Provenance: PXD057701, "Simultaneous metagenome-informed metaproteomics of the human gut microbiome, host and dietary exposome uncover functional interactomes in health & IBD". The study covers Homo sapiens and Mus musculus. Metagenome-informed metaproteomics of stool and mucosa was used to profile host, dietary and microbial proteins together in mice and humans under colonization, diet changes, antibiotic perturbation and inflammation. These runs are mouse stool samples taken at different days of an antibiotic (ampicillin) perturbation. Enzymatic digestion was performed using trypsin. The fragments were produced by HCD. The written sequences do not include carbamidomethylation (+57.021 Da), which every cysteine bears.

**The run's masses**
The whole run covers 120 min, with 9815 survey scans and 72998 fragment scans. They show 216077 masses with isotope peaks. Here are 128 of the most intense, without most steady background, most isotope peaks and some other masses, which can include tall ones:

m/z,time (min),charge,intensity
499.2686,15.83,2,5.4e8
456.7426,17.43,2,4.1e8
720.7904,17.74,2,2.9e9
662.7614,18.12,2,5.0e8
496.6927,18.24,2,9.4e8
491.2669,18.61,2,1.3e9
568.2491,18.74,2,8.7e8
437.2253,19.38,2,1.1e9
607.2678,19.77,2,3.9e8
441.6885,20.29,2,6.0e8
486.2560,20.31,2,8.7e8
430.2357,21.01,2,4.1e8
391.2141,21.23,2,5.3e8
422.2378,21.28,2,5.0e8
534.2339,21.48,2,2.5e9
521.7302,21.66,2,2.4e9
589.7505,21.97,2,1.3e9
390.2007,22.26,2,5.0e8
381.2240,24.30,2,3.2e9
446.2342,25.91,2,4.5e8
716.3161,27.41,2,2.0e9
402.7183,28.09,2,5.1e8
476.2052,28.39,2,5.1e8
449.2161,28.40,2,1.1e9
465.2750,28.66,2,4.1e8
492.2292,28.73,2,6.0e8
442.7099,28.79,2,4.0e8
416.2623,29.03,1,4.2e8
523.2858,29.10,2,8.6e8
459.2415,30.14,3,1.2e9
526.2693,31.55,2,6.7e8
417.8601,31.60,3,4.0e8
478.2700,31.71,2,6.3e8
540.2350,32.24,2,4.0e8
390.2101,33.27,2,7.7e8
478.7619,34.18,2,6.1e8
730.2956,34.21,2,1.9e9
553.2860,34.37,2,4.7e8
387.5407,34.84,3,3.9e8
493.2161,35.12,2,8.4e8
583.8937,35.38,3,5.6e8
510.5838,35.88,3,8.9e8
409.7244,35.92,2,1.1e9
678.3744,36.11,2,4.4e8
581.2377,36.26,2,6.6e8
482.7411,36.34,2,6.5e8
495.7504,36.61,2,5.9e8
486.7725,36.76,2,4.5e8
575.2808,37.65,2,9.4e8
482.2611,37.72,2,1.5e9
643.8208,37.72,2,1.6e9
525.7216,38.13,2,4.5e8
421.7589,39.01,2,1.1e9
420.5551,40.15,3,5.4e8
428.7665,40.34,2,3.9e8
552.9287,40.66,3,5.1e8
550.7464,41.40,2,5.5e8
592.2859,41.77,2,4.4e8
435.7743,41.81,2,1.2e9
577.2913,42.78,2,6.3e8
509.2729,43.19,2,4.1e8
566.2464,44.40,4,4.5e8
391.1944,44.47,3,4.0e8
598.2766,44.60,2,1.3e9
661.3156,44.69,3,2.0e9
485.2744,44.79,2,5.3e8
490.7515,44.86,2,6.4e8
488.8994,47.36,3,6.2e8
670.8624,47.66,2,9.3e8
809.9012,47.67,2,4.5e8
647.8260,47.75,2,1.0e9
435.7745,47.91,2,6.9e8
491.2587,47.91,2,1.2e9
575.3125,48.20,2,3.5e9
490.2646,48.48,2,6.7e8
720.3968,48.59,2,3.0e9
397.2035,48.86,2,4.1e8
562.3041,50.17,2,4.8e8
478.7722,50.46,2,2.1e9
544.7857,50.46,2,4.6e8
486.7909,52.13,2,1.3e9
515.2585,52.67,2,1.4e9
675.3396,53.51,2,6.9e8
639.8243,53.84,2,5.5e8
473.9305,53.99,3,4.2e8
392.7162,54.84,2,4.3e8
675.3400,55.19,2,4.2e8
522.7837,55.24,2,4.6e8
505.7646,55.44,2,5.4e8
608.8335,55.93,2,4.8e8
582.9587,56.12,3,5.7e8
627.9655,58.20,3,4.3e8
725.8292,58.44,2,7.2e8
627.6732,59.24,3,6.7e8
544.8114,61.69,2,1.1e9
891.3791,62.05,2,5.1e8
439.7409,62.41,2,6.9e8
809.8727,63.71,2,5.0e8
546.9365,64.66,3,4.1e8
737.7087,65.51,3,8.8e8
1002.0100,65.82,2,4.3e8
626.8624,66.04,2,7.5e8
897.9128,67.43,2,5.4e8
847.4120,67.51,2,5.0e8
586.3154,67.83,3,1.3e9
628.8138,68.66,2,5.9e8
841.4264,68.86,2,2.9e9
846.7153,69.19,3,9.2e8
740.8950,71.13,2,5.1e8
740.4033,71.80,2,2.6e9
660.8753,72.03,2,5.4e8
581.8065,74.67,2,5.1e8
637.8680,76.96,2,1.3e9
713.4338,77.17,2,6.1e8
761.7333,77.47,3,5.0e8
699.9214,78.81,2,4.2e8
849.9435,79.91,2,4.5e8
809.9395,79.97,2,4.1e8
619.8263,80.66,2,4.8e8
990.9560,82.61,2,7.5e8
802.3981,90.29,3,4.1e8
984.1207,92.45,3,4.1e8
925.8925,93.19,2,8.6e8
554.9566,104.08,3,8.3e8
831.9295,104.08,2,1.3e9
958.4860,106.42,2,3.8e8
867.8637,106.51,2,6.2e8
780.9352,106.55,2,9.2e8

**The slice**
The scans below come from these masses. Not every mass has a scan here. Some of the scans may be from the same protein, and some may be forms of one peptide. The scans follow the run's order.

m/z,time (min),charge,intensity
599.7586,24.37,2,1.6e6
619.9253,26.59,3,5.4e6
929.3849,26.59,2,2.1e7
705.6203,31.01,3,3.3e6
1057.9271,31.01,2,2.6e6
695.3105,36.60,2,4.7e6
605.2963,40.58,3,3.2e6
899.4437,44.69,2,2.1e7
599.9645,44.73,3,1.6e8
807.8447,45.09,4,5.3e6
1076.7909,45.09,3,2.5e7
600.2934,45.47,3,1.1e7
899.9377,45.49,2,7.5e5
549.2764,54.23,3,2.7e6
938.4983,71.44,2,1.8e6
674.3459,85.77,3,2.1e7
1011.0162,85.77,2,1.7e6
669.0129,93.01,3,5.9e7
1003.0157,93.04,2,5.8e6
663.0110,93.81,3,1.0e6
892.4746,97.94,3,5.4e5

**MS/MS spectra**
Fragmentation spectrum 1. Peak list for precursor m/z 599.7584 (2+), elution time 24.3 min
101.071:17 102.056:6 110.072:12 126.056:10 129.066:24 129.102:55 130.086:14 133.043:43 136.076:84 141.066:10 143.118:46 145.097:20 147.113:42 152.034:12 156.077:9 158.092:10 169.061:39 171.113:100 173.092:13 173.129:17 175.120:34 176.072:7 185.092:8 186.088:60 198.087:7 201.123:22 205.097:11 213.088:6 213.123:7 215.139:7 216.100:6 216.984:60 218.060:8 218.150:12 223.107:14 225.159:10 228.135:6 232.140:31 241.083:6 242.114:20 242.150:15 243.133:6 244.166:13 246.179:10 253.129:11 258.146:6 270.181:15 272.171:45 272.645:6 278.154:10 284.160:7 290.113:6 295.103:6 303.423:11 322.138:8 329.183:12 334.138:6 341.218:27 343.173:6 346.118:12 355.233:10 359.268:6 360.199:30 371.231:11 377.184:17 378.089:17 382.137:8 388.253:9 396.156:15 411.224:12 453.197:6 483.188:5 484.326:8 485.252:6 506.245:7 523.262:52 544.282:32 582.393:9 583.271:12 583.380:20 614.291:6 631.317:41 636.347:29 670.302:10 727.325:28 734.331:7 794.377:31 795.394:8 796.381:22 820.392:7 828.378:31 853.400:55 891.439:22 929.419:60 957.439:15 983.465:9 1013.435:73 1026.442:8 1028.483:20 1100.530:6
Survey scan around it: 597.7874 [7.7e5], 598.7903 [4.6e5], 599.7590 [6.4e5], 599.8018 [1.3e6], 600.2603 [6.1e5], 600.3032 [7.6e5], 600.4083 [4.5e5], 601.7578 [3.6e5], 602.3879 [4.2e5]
Assignment: GQCGCLYQGR, probability 0.99
Protein: Mucin-2 (Fcgbp, E9Q9C6, Mus musculus)
Interpreted peaks:
immonium Q: 101.071
immonium C(cam): 133.043
immonium Y: 136.076
a2: 158.092
b2-NH3: 169.061
y1: 175.120
b2: 186.088
y2: 232.140
y3-NH3: 343.173
b3: 346.118
y3: 360.199
internal-CGC: 378.089
y4: 523.262
y5: 636.347
y6: 796.381
y7: 853.400
y8: 1013.435

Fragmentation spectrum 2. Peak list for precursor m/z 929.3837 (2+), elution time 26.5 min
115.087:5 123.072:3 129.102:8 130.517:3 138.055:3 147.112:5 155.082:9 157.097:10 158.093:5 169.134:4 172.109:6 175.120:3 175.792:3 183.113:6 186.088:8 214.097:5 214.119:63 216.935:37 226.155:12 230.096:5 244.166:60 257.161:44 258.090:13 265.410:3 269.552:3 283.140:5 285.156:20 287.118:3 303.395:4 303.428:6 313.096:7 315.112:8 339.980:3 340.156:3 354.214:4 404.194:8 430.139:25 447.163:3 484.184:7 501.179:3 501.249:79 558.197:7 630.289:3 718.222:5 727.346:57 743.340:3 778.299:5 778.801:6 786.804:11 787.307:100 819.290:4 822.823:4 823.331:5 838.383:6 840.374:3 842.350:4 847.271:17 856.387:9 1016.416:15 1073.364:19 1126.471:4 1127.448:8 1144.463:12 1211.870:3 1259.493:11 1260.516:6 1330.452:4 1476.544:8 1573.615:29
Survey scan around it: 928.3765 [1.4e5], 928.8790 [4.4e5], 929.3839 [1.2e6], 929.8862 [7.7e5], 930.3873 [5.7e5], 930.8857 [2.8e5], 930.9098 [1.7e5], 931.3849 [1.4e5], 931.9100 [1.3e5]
Assignment: VGGAPGCDQCEPEPCPK, probability 0.99
Protein: Mucin-2 (Fcgbp, E9Q9C6, Mus musculus)
Interpreted peaks:
a2: 129.102
y1: 147.112
internal-PG: 155.082
b2: 157.097
internal-GGA: 186.088
b3: 214.119
y2-H2O: 226.155
internal-PC-CO: 230.096
y2: 244.166
a4: 257.161
internal-PC: 258.090
internal-GGAP: 283.140
b4: 285.156
internal-PGC: 315.112
y3: 404.194
internal-PGCD: 430.139
internal-PEPC: 484.184
y4: 501.249
internal-PGCDQ: 558.197
y5: 630.289
y6: 727.346
y13-H2O 2+: 778.299
y13-NH3 2+: 778.801
y13 2+: 787.307
y14 2+: 822.823
y14 2+ 13C: 823.331
y7-H2O: 838.383
b9: 842.350
y7: 856.387
y8: 1016.416
y9-H2O: 1126.471
y9-NH3: 1127.448
y9: 1144.463
y10: 1259.493
y12: 1476.544
y13: 1573.615

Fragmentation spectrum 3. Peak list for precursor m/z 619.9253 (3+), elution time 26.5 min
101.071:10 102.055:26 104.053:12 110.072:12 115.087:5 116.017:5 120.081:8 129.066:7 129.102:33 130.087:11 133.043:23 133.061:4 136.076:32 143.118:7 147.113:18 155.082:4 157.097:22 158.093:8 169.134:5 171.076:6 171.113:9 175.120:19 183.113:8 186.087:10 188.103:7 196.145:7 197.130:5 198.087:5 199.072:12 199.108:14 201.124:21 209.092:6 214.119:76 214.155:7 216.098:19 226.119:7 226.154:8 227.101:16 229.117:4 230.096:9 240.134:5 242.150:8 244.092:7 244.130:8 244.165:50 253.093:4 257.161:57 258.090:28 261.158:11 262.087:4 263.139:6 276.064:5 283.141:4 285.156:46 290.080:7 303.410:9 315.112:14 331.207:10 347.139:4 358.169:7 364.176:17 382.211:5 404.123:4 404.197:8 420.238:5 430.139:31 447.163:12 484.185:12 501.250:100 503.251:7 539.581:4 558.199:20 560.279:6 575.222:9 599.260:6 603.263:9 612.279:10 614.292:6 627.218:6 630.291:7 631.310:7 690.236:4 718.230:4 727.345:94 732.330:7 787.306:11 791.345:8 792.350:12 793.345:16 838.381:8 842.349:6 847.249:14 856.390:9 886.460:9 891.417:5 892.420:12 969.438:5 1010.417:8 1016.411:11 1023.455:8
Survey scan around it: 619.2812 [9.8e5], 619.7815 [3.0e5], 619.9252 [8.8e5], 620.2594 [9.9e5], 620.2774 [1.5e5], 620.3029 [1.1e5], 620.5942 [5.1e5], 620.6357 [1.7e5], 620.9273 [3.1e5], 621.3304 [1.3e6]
Same neutral mass as scan 2, in a different charge state and at about the same time. Recurring here: that scan's y2, y3, y4, y5, y6, y7, y8 and y13 2+.
Assignment: VGGAPGCDQCEPEPCPK, probability 0.99
Protein: Mucin-2 (Fcgbp, E9Q9C6, Mus musculus)
Interpreted peaks:
immonium Q: 101.071
immonium E: 102.055
internal-GA: 129.066
a2: 129.102
y1-NH3: 130.087
immonium C(cam): 133.043
y1: 147.113
internal-PG: 155.082
b2: 157.097
internal-GGA: 186.087
internal-EP-CO: 199.108
internal-EP-H2O: 209.092
b3: 214.119
internal-DQ-CO: 216.098
internal-GAP: 226.119
y2-H2O: 226.154
internal-EP: 227.101
internal-PC-CO: 230.096
internal-DQ: 244.092
y2: 244.165
a4: 257.161
internal-PC: 258.090
internal-CE-CO: 262.087
internal-CD: 276.064
internal-GGAP: 283.141
b4: 285.156
internal-CE: 290.080
internal-PGC: 315.112
y6 2+: 364.176
b5: 382.211
internal-CDQ: 404.123
y3: 404.197
internal-PGCD: 430.139
internal-PEPC: 484.185
y4: 501.250
internal-PGCDQ: 558.199
b7: 599.260
y5-H2O: 612.279
y5: 630.291
internal-PGCDQC: 718.230
y6: 727.345
y13 2+: 787.306
y7-H2O: 838.381
b9: 842.349
y7: 856.390
y8: 1016.411

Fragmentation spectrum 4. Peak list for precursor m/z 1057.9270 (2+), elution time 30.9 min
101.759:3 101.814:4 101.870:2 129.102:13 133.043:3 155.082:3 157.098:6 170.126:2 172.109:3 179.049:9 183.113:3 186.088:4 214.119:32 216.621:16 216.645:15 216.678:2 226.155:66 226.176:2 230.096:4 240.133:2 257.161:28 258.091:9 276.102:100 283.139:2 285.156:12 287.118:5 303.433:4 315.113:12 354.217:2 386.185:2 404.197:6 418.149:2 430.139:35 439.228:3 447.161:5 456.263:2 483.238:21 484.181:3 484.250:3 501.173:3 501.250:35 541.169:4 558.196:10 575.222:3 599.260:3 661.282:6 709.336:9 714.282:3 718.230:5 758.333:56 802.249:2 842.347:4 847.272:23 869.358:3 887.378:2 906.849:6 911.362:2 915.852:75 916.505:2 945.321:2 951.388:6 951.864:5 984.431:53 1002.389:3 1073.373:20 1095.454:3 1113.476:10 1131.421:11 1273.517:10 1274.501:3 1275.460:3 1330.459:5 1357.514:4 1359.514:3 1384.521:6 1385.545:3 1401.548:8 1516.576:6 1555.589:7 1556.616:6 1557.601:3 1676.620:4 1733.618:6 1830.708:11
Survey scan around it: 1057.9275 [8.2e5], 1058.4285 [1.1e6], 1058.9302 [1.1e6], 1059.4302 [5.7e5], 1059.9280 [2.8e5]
Relative to scan 3, this peptide measures about 257.09 Da heavier. The peaks in common include scan 3's b2, b3, b4, b7 and b9. Shifted by that mass: that scan's y1 to 404.197 (y3 here), y2 to 501.250 (y4 here), y3 to 661.282 (y5 here), y4 to 758.333 (y6 here), y5 to 887.378 (y7 here).
Assignment: VGGAPGCDQCEPEPCPKPC, probability 0.99
Protein: Mucin-2 (Fcgbp, E9Q9C6, Mus musculus)
Interpreted peaks:
a2: 129.102
immonium C(cam): 133.043
internal-PG: 155.082
b2: 157.098
y1: 179.049
internal-GGA: 186.088
b3: 214.119
internal-PK: 226.155
a4: 257.161
y2-H2O: 258.091
y2: 276.102
internal-GGAP: 283.139
b4: 285.156
internal-PGC: 315.113
y3-H2O: 386.185
y3: 404.197
internal-PGCD: 430.139
b6: 439.228
y4-H2O: 483.238
y4: 501.250
internal-PGCDQ: 558.196
b7: 599.260
y5: 661.282
internal-PEPCPK: 709.336
b8: 714.282
internal-PGCDQC: 718.230
y6: 758.333
b9: 842.347
y7-H2O: 869.358
y7: 887.378
y15-H2O 2+: 906.849
b17-H2O 2+: 911.362
y15 2+: 915.852
y8: 984.431
b10: 1002.389
y9-H2O: 1095.454
y9: 1113.476
b11: 1131.421
y10: 1273.517
b13: 1357.514
y11-NH3: 1384.521
y11: 1401.548
y12: 1516.576
y13: 1676.620
y14: 1733.618
y15: 1830.708

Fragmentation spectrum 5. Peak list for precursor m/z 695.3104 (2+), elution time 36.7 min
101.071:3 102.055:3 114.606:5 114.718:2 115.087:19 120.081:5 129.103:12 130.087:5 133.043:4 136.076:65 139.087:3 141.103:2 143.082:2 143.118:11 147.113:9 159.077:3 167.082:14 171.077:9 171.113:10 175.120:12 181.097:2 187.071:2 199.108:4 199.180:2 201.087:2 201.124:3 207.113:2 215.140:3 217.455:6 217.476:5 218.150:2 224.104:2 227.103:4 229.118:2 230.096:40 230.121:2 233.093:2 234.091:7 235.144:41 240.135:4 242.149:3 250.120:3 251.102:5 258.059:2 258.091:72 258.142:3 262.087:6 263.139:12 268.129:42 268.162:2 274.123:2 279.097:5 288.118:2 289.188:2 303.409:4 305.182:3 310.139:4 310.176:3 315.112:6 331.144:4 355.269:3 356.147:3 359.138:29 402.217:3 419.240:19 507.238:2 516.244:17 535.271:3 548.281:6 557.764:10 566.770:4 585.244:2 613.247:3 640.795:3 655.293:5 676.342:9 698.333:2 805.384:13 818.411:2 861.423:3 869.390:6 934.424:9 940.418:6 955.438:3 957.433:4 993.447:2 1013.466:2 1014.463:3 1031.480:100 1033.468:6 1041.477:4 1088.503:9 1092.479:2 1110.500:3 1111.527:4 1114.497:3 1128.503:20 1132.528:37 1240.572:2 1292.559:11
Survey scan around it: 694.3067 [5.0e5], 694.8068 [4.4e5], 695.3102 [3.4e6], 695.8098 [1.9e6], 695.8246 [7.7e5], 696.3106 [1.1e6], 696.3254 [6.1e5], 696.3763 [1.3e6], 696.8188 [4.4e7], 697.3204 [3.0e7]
Assignment: PCTPEEQEPFR, probability 0.99
Protein: Mucin-2 (Fcgbp, E9Q9C6, Mus musculus)
Interpreted peaks:
immonium Q: 101.071
immonium E: 102.055
immonium F: 120.081
immonium C(cam): 133.043
internal-TP-CO: 171.113
y1: 175.120
internal-TP-H2O: 181.097
internal-TP: 199.108
internal-PE: 227.103
a2: 230.096
internal-CT-CO: 234.091
b2: 258.091
internal-CT: 262.087
a3: 331.144
internal-PEE: 356.147
b3: 359.138
y3-NH3: 402.217
y3: 419.240
y8-H2O 2+: 507.238
y8 2+: 516.244
y4: 548.281
y9-H2O 2+: 557.764
y9 2+: 566.770
internal-PEEQE: 613.247
y5: 676.342
y6: 805.384
y7: 934.424
y8-H2O: 1013.466
y8-NH3: 1014.463
y8: 1031.480
y9: 1132.528
y10: 1292.559

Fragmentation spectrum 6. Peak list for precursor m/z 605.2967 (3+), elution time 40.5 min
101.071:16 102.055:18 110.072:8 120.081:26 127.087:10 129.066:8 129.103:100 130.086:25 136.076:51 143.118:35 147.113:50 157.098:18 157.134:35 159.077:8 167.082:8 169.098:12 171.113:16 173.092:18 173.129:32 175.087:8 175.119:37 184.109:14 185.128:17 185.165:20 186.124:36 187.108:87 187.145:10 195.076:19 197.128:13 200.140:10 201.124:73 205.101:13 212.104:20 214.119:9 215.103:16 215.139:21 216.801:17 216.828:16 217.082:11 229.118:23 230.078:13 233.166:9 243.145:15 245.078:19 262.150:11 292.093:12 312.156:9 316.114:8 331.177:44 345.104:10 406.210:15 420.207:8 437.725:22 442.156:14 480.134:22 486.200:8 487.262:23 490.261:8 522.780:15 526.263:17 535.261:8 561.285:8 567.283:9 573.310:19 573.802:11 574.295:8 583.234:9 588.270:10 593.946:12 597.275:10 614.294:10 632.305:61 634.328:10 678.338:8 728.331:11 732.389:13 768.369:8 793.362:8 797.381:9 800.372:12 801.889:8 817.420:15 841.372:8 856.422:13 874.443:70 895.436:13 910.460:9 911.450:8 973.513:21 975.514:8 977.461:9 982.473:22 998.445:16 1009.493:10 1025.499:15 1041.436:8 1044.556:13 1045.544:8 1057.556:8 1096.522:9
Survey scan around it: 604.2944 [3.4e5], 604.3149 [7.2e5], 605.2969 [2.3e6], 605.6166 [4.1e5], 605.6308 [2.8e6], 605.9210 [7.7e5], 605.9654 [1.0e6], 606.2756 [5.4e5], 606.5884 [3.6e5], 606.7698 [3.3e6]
Assignment: NPNDDLTAVGGKPEGW[+15.9949]K, probability 0.75
Protein: Mucin-2 (Fcgbp, E9Q9C6, Mus musculus), if the peptide is right
Interpreted peaks:
immonium E: 102.055
y1-H2O: 129.103
y1-NH3: 130.086
y1: 147.113
a2: 184.109
b2-NH3: 195.076
b2: 212.104
internal-VGG: 214.119
internal-GGK: 243.145
y2-H2O: 331.177
internal-NDD: 345.104
y3: 406.210
y8 2+: 437.725
internal-PNDD: 442.156
internal-PEGW[+15.9949]: 486.200
y9 2+: 487.262
y10 2+: 522.780
y4: 535.261
y16 3+: 567.283
y11 2+: 573.310
y5-H2O: 614.294
y5: 632.305
y15 2+: 801.889
y7: 817.420
b8: 841.372
y8: 874.443
y9: 973.513
y10: 1044.556

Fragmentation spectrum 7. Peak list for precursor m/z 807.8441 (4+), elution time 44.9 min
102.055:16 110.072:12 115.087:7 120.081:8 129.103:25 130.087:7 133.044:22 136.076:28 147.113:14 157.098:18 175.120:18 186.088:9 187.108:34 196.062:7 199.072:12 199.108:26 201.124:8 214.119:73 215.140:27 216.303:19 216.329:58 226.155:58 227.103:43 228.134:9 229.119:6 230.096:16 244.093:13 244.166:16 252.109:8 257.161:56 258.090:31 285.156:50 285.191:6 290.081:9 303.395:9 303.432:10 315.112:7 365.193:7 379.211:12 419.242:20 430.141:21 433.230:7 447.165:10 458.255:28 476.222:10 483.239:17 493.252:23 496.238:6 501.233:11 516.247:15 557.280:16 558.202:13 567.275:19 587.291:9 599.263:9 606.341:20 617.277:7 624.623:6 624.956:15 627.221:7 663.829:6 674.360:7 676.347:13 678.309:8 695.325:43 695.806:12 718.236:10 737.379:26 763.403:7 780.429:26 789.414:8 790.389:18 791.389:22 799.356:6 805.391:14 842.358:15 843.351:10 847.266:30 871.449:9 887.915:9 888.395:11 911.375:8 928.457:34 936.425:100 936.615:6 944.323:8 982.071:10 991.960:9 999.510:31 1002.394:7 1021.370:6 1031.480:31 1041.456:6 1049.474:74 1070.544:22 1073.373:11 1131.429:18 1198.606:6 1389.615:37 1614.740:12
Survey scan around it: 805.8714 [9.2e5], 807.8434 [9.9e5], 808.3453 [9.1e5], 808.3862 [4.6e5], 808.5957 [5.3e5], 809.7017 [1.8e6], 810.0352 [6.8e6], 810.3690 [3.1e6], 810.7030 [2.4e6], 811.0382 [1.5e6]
Compared with scan 4, the neutral mass is about 1113.51 Da heavier. Shared peaks include scan 4's b2, b3, b4, b7, b9, b10 and b11. Shifted by that mass: that scan's y2 to 1389.615 (y11 here), y4 to 1614.740 (y13 here).
Assignment: VGGAPGCDQCEPEPCPKPCTPEEQEPFR, probability 0.99
Protein: Mucin-2 (Fcgbp, E9Q9C6, Mus musculus)
Interpreted peaks:
immonium E: 102.055
immonium F: 120.081
a2: 129.103
immonium C(cam): 133.044
b2: 157.098
y1: 175.120
internal-GGA: 186.088
b3: 214.119
a4: 257.161
b4: 285.156
internal-PGC: 315.112
y3: 419.242
internal-PGCD: 430.141
internal-PCPK: 483.239
y8 2+: 516.247
internal-PGCDQ: 558.202
b7: 599.263
y15 3+: 624.623
y5: 676.347
y6: 805.391
b9: 842.358
y14 2+: 887.915
b17-H2O 2+: 911.375
y15 2+: 936.425
y24 3+: 982.071
b10: 1002.394
y8: 1031.480
y17 2+: 1049.474
b11: 1131.429
y11: 1389.615
y13: 1614.740

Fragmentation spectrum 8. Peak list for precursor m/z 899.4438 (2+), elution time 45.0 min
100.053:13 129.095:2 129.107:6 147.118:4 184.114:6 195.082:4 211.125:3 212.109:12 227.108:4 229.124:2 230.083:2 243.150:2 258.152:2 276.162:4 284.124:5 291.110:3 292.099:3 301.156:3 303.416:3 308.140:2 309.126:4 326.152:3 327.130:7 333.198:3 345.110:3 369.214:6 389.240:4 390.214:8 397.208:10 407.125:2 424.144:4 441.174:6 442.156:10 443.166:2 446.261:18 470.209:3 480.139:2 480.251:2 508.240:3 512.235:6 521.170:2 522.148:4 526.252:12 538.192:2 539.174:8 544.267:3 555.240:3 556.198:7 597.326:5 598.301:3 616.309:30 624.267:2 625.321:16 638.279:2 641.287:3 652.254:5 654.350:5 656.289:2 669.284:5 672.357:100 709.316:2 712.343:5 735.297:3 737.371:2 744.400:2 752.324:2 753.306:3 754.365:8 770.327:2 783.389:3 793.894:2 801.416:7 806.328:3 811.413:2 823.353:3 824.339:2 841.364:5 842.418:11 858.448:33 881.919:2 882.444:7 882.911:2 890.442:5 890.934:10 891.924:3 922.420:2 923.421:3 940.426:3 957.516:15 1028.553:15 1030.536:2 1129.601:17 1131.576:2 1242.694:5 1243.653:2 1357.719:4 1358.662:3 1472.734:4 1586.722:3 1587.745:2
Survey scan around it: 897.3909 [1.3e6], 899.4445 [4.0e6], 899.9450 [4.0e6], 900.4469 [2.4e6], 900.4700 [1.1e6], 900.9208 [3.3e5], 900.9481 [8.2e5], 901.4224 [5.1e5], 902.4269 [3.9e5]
Assignment: NPNDDLTAVGGKPEGWK, probability 0.99
Protein: Mucin-2 (Fcgbp, E9Q9C6, Mus musculus)
Interpreted peaks:
internal-PEG: 284.124
b3-H2O: 308.140
b3: 326.152
internal-PND: 327.130
y2: 333.198
y3: 390.214
b4-NH3: 424.144
b4: 441.174
internal-PNDD: 442.156
b5-H2O: 538.192
b5-NH3: 539.174
internal-PNDDL: 555.240
b5: 556.198
y5-H2O: 598.301
y5: 616.309
a6: 641.287
b6-NH3: 652.254
internal-PNDDLT: 656.289
b6: 669.284
y6: 744.400
b7-H2O: 752.324
b7-NH3: 753.306
b7: 770.327
y15 2+: 793.894
y7: 801.416
b8-H2O: 823.353
b8-NH3: 824.339
b8: 841.364
y16 2+: 842.418
y8: 858.448
prec-H2O 2+: 890.442
prec-NH3 2+: 890.934
b9-H2O: 922.420
b9-NH3: 923.421
b9: 940.426
y9: 957.516
y10: 1028.553
y11: 1129.601
y12: 1242.694
y13: 1357.719
y14: 1472.734

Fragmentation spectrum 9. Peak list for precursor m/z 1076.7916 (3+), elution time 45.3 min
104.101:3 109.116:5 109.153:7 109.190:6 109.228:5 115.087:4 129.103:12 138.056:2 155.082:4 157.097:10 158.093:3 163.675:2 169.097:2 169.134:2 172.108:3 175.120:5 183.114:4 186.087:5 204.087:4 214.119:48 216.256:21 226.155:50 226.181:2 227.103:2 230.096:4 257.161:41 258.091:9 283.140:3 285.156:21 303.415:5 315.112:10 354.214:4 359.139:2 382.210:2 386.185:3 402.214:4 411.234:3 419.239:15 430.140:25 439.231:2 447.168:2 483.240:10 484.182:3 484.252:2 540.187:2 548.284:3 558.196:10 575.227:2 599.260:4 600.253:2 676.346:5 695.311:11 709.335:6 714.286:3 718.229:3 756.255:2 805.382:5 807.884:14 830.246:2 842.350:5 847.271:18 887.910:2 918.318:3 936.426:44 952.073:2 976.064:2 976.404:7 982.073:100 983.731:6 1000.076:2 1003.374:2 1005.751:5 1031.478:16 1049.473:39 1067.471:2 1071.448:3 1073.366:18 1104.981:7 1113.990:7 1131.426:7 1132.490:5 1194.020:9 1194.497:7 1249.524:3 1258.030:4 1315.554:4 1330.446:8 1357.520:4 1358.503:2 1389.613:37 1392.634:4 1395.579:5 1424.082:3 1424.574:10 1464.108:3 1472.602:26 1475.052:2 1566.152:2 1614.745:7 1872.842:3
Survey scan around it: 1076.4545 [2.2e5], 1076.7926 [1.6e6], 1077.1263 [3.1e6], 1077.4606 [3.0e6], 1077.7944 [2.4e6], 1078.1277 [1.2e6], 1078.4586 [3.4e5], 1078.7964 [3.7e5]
Same neutral mass as scan 7, in a different charge state and at about the same time. Recurring here: scan 7's y5, y6, y8, y11, y13, y14 2+, y15 2+ and y17 2+.
Assignment: VGGAPGCDQCEPEPCPKPCTPEEQEPFR, probability 0.99
Protein: Mucin-2 (Fcgbp, E9Q9C6, Mus musculus)
Interpreted peaks:
a2: 129.103
internal-PG: 155.082
b2: 157.097
y1-NH3: 158.093
internal-AP: 169.097
y1: 175.120
internal-GGA: 186.087
b3: 214.119
internal-PK: 226.155
internal-EP: 227.103
internal-PC-CO: 230.096
a4: 257.161
internal-PC: 258.091
internal-GGAP: 283.140
b4: 285.156
internal-PGC: 315.112
a5: 354.214
internal-PCT: 359.139
b5: 382.210
internal-CPK: 386.185
y3-NH3: 402.214
a6: 411.234
y3: 419.239
internal-PGCD: 430.140
b6: 439.231
internal-PCPK: 483.240
y4: 548.284
internal-PGCDQ: 558.196
b7: 599.260
y5: 676.346
y11 2+: 695.311
internal-PEPCPK: 709.335
b8: 714.286
internal-PGCDQC: 718.229
y6: 805.382
y13 2+: 807.884
b9: 842.350
y14 2+: 887.910
y15 2+: 936.426
y25 3+: 1005.751
y8: 1031.478
y17 2+: 1049.473
y18-H2O 2+: 1104.981
y18 2+: 1113.990
b11: 1131.426
y19 2+: 1194.020
y20-NH3 2+: 1249.524
y20 2+: 1258.030
y21 2+: 1315.554
b13: 1357.520
y11: 1389.613
y22 2+: 1395.579
y23 2+: 1424.082
y24-NH3 2+: 1464.108
y24 2+: 1472.602
y13: 1614.745

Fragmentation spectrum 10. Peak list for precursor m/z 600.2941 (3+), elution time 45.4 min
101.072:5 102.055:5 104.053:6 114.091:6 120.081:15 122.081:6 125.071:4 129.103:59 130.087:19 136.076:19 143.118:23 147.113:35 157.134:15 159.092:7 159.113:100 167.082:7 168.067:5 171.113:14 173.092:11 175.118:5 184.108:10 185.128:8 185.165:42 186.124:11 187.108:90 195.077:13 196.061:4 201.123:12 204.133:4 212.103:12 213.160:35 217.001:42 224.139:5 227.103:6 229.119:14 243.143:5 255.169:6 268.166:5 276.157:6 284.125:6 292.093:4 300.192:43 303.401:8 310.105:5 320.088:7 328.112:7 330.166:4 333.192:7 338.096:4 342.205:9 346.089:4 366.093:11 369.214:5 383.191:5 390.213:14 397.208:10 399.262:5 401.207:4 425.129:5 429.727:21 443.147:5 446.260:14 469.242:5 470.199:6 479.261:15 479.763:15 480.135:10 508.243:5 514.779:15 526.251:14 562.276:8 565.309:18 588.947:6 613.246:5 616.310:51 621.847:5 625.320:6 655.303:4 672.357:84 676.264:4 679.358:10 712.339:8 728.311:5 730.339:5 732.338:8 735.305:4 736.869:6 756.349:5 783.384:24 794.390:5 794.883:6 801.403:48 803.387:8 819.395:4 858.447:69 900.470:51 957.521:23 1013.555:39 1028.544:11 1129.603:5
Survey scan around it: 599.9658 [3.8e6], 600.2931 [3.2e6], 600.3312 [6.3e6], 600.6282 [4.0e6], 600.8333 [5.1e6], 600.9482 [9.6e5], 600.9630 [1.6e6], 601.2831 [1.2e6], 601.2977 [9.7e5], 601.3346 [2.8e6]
Relative to scan 8, this peptide measures about 0.99 Da heavier. Recurring here: that scan's y2, y3, y5, y8, y9, y10 and y11. Moved by the same mass, divided by the ion's charge: that scan's y15 2+ to 794.390.
Assignment: NPN[+0.9840]DDLTAVGGKPEGWK, probability 0.98
Protein: Mucin-2 (Fcgbp, E9Q9C6, Mus musculus)
Interpreted peaks:
immonium E: 102.055
y1-H2O: 129.103
y1-NH3: 130.087
y1: 147.113
immonium W: 159.092
a2: 184.108
b2-NH3: 195.077
b2: 212.103
internal-GGK: 243.143
internal-PEG: 284.125
b3-NH3: 310.105
internal-PN[+0.9840]D: 328.112
internal-DLT: 330.166
y2: 333.192
internal-N[+0.9840]DD: 346.089
y3: 390.213
b4-NH3: 425.129
y8 2+: 429.727
y9 2+: 479.261
y9 2+ 13C: 479.763
y10 2+: 514.779
y16 3+: 562.276
y11 2+: 565.309
y5: 616.310
y12 2+: 621.847
y13 2+: 679.358
y14 2+: 736.869
y15 2+: 794.390
y8: 858.447
y9: 957.521
y10: 1028.544
y11: 1129.603

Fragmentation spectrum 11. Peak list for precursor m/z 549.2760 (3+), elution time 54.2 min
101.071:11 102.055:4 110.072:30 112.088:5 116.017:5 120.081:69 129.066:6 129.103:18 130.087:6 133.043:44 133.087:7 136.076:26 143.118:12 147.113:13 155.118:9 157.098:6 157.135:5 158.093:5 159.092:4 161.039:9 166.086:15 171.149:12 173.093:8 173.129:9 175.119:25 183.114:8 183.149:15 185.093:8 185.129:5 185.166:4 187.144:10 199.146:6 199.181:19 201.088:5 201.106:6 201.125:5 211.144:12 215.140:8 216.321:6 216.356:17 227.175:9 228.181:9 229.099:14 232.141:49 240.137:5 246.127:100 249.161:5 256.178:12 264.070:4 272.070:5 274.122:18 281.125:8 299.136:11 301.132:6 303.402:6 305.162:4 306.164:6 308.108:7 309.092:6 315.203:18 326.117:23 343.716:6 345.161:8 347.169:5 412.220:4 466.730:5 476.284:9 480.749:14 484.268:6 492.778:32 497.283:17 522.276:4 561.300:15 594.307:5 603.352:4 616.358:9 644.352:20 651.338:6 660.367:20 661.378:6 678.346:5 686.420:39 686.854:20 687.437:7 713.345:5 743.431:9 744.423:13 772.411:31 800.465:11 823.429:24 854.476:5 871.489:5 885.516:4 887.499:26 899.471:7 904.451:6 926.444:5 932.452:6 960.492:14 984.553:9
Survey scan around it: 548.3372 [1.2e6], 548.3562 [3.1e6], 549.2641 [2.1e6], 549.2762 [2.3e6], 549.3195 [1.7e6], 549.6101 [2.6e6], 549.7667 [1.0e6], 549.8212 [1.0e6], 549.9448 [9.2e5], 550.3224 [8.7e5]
Assignment: CLANGGLHYVTLDGR, probability 0.99
Protein: Mucin-2 (Fcgbp, E9Q9C6, Mus musculus)
Interpreted peaks:
immonium H: 110.072
immonium R-NH3: 112.088
a1: 133.043
immonium Y: 136.076
y1-NH3: 158.093
y1: 175.119
y2: 232.141
a2: 246.127
b2: 274.122
b3: 345.161
y3: 347.169
y7 2+: 412.220
y8 2+: 480.749
y5: 561.300
y11 2+: 594.307
y12 2+: 651.338
y6: 660.367
y13-NH3 2+: 678.346
y13 2+: 686.854
y7: 823.429
y8: 960.492

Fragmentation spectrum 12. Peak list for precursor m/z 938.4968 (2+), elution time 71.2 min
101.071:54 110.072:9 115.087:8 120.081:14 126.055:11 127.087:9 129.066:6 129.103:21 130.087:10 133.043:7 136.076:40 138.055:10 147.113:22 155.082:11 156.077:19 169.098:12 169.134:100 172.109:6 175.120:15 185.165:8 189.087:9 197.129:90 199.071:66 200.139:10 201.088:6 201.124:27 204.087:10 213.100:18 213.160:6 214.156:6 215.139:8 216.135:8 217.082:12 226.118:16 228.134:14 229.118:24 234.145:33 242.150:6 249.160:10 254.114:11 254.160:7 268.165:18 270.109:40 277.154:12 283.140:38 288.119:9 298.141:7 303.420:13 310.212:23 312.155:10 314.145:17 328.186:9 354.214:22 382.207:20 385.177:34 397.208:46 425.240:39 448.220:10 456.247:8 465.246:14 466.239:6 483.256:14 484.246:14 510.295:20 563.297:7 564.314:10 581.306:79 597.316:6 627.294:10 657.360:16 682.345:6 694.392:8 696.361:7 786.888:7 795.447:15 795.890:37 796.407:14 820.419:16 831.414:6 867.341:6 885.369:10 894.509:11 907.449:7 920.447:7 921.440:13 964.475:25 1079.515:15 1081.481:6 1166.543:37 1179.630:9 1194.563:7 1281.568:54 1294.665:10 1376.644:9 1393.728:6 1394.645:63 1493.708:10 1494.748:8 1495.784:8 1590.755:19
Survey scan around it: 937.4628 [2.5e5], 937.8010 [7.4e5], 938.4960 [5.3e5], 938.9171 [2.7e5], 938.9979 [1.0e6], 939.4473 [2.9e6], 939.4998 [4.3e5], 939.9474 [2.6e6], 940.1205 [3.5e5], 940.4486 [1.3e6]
Assignment: GPQVTVDGEVVTLPVATGH, probability 0.99
Protein: Mucin-2 (Fcgbp, E9Q9C6, Mus musculus)
Interpreted peaks:
immonium Q: 101.071
immonium H: 110.072
a2: 127.087
b2: 155.082
y1: 156.077
y2: 213.100
internal-PVA: 268.165
b3: 283.140
internal-LPV: 310.212
y3: 314.145
internal-EVV: 328.186
a4: 354.214
b4: 382.207
y4: 385.177
b5-H2O: 465.246
y5-H2O: 466.239
b5: 483.256
y5: 484.246
y6-H2O: 563.297
b6-H2O: 564.314
y6: 581.306
y7: 694.392
y8: 795.447
y9: 894.509
b10-H2O: 964.475
y12: 1179.630
y13: 1294.665
y14: 1393.728

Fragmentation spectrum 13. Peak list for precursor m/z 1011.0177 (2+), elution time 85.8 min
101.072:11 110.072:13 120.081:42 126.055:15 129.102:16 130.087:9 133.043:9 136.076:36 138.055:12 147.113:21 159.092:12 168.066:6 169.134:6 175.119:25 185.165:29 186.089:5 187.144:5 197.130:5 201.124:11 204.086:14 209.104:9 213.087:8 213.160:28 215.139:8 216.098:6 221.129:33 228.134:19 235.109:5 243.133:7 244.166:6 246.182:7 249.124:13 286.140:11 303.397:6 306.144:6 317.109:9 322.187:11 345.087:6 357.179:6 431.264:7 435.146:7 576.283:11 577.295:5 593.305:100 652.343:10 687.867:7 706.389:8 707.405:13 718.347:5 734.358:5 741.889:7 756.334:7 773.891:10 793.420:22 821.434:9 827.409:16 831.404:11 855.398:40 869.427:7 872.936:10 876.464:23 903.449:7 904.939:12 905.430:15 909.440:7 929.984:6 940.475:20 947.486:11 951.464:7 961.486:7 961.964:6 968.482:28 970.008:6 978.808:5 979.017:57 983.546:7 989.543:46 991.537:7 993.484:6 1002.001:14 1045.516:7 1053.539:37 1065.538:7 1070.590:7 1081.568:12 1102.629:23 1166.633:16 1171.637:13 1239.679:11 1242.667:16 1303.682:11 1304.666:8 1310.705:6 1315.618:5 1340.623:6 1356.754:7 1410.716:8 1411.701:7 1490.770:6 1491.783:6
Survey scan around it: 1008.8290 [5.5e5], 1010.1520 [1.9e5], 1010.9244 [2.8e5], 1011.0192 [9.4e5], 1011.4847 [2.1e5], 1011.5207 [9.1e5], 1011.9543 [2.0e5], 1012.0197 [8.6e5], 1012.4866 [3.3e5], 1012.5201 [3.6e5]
Assignment: VLFDGDAHILM[+15.9949]SIPSSFR, probability 0.99
Protein: Mucin-2 (Fcgbp, E9Q9C6, Mus musculus)
Interpreted peaks:
immonium H: 110.072
immonium F: 120.081
y1: 175.119
a2: 185.165
b2: 213.160
y2: 322.187
y5-NH3: 576.283
y5: 593.305
y11 2+: 652.343
y12 2+: 687.867
y6: 706.389
b7: 718.347
y14-CH4SO 2+: 741.889
y14 2+: 773.891
y7: 793.420
a8: 827.409
y15 2+: 831.404
b8: 855.398
y16-CH4SO 2+: 872.936
y16 2+: 904.939
y17 2+: 961.486
b9: 968.482
prec-CH4SO 2+: 979.017
y9-CH4SO: 989.543
prec-H2O 2+: 1002.001
y9: 1053.539
b10: 1081.568
y10-CH4SO: 1102.629
y10: 1166.633
y11-CH4SO: 1239.679
y11: 1303.682
b12: 1315.618
b13-H2O: 1410.716

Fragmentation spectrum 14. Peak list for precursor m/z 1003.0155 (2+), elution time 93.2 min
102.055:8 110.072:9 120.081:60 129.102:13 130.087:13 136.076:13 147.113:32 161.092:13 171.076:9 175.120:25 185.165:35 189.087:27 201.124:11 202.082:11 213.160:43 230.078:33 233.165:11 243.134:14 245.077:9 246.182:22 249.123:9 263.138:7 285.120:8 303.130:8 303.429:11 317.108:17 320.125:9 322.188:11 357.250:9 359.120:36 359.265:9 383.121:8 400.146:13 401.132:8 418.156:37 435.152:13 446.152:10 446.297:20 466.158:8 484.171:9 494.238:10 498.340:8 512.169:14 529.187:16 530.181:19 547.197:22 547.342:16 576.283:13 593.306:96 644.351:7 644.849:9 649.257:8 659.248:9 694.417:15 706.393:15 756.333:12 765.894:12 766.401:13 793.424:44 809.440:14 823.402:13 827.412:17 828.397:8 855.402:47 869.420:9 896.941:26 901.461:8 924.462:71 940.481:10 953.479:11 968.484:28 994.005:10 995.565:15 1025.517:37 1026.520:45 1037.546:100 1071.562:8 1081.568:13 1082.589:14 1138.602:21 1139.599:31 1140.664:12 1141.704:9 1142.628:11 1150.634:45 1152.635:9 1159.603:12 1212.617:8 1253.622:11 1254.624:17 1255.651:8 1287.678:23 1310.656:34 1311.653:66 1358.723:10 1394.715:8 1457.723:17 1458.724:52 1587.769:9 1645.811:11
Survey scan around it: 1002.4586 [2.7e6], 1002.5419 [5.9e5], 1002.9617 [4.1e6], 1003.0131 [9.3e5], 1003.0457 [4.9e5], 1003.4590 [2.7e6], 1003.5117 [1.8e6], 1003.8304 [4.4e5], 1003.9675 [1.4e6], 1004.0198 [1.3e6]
Relative to scan 13, the neutral mass is about 16.00 Da lighter. The peaks in common include scan 13's b8, b9, b10, y1, y2, y5, y6 and y7. Moved by the same mass, divided by the ion's charge: scan 13's y9 to 1037.546, y10 to 1150.634, y11 to 1287.678, y11 2+ to 644.351, y14 2+ to 765.894.
Assignment: VLFDGDAHILMSIPSSFR, probability 0.99
Protein: Mucin-2 (Fcgbp, E9Q9C6, Mus musculus)
Interpreted peaks:
immonium H: 110.072
immonium F: 120.081
y1: 175.120
a2: 185.165
internal-SI: 201.124
b2: 213.160
internal-FDG: 320.125
y2: 322.188
internal-DGDA: 359.120
internal-FDGD: 435.152
y5-NH3: 576.283
y5: 593.306
y11 2+: 644.351
y11 2+ 13C: 644.849
y6: 706.393
y14 2+: 765.894
y14 2+ 13C: 766.401
y7: 793.424
y15 2+: 823.402
a8: 827.412
b8: 855.402
y16 2+: 896.941
y8: 924.462
y17 2+: 953.479
b9: 968.484
prec-H2O 2+: 994.005
y9: 1037.546
b10: 1081.568
y10: 1150.634
b11: 1212.617
y11: 1287.678
y12: 1358.723
b13-H2O: 1394.715
y15: 1645.811

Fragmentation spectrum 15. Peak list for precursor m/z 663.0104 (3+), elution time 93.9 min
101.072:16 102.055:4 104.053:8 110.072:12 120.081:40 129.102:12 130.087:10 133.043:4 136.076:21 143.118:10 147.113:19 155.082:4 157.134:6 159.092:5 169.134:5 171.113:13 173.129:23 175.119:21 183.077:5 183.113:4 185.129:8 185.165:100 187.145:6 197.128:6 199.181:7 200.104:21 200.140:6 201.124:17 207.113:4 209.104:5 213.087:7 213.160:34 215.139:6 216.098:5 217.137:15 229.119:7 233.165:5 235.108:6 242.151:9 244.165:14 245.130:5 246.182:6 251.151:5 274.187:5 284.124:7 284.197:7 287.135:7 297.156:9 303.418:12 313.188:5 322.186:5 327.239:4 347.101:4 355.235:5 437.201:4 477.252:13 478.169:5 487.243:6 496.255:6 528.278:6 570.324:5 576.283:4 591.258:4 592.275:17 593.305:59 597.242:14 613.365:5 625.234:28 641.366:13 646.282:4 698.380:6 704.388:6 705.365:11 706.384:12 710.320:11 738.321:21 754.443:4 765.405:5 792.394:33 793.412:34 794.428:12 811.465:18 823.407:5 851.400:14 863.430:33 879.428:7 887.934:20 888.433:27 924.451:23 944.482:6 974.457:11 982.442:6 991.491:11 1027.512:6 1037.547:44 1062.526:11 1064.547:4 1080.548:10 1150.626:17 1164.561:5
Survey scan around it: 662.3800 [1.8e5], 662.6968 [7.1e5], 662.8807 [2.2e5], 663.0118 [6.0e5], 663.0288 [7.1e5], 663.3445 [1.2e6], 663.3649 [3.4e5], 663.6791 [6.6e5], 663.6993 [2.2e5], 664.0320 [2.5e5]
Assignment: VLFDGD[-18.0106]AHILMSIPSSFR, probability 0.40; VLFD[-18.0106]GDAHILMSIPSSFR, probability 0.40
Protein: Mucin-2 (Fcgbp, E9Q9C6, Mus musculus), if the peptide is right
Interpreted peaks (best match):
immonium M: 104.053
immonium H: 110.072
immonium F: 120.081
y1: 175.119
a2: 185.165
b2: 213.160
y5 2+: 297.156
y2: 322.186
y4: 496.255
y5-NH3: 576.283
y5: 593.305
y6: 706.384
y7: 793.412
y16-NH3 2+: 879.428
y16 2+: 887.934
y16 2+ 13C: 888.433
y8: 924.451
y17 2+: 944.482
y9: 1037.547
y10: 1150.626

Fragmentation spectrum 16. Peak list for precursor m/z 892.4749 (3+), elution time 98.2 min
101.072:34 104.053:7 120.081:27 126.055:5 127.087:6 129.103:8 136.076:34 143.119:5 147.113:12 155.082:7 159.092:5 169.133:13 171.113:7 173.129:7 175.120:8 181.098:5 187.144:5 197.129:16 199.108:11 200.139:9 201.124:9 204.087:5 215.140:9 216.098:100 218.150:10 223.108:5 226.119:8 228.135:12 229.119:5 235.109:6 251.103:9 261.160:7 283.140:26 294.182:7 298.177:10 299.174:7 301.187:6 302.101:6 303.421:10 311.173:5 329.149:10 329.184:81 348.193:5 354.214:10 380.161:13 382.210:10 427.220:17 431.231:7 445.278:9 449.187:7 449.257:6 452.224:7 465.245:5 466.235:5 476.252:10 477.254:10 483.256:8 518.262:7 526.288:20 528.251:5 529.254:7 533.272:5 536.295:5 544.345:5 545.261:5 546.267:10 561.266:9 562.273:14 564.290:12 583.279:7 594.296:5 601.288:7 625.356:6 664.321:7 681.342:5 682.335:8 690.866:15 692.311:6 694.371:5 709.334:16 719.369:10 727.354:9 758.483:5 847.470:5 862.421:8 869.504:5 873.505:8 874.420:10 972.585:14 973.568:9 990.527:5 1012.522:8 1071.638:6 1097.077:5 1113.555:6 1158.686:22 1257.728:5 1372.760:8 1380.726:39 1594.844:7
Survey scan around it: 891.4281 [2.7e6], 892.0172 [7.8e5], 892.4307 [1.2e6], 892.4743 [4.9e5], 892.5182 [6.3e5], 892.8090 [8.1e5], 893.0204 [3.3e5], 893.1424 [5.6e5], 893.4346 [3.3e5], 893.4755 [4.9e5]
Against scan 12, this peptide measures about 799.42 Da heavier. The peaks in common include that scan's b2, b3, b4 and b5. Moved by the same mass: that scan's y2 to 1012.522 (y10 here), y3 to 1113.555 (y11 here), y6 to 1380.726 (y14 here), y8 to 1594.844 (y16 here).
Assignment: GPQVTVDGEVVTLPVATGHVSVTAEGR, probability 0.99
Protein: Mucin-2 (Fcgbp, E9Q9C6, Mus musculus)
Interpreted peaks:
immonium Q: 101.072
a2: 127.087
b2: 155.082
y1: 175.120
y3 2+: 181.098
b3: 283.140
a4: 354.214
b4: 382.210
b5-H2O: 465.245
b5-NH3: 466.235
b5: 483.256
y5: 533.272
y14 2+: 690.866
y7: 719.369
y17 2+: 847.470
y10: 1012.522
y22 2+: 1097.077
y11: 1113.555
y14: 1380.726
y16: 1594.844

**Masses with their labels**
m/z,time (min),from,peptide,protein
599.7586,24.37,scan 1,GQCGCLYQGR,Fcgbp
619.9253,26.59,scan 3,VGGAPGCDQCEPEPCPK,Fcgbp
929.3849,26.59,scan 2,VGGAPGCDQCEPEPCPK,Fcgbp
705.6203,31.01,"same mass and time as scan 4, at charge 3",VGGAPGCDQCEPEPCPKPC,Fcgbp
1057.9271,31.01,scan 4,VGGAPGCDQCEPEPCPKPC,Fcgbp
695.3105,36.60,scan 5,PCTPEEQEPFR,Fcgbp
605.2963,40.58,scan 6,NPNDDLTAVGGKPEGW[+15.9949]K (uncertain),"Fcgbp, if the peptide is right"
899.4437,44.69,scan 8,NPNDDLTAVGGKPEGWK,Fcgbp
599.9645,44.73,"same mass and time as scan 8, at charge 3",NPNDDLTAVGGKPEGWK,Fcgbp
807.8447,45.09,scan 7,VGGAPGCDQCEPEPCPKPCTPEEQEPFR,Fcgbp
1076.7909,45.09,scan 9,VGGAPGCDQCEPEPCPKPCTPEEQEPFR,Fcgbp
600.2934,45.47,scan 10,NPN[+0.9840]DDLTAVGGKPEGWK,Fcgbp
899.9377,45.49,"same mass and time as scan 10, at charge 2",NPN[+0.9840]DDLTAVGGKPEGWK,Fcgbp
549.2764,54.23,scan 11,CLANGGLHYVTLDGR,Fcgbp
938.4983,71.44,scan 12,GPQVTVDGEVVTLPVATGH,Fcgbp
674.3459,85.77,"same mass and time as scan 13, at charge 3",VLFDGDAHILM[+15.9949]SIPSSFR,Fcgbp
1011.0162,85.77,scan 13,VLFDGDAHILM[+15.9949]SIPSSFR,Fcgbp
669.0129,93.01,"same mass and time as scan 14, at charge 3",VLFDGDAHILMSIPSSFR,Fcgbp
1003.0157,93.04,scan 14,VLFDGDAHILMSIPSSFR,Fcgbp
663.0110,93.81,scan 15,VLFDGD[-18.0106]AHILMSIPSSFR (only a guess),"Fcgbp, if the peptide is right"
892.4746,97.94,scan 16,GPQVTVDGEVVTLPVATGHVSVTAEGR,Fcgbp

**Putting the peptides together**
- Scans 1, 2, 3, 4, 5, 7, 8, 9, 10, 11, 12, 13, 14 and 16: 10 peptides of Mucin-2 (Fcgbp, E9Q9C6, Mus musculus). These scans cover residues 1797-1841, 1968-1977, 2034-2048, 2102-2128 and 2140-2157 of its 2583 residues. Scans 6 and 15 may belong here too.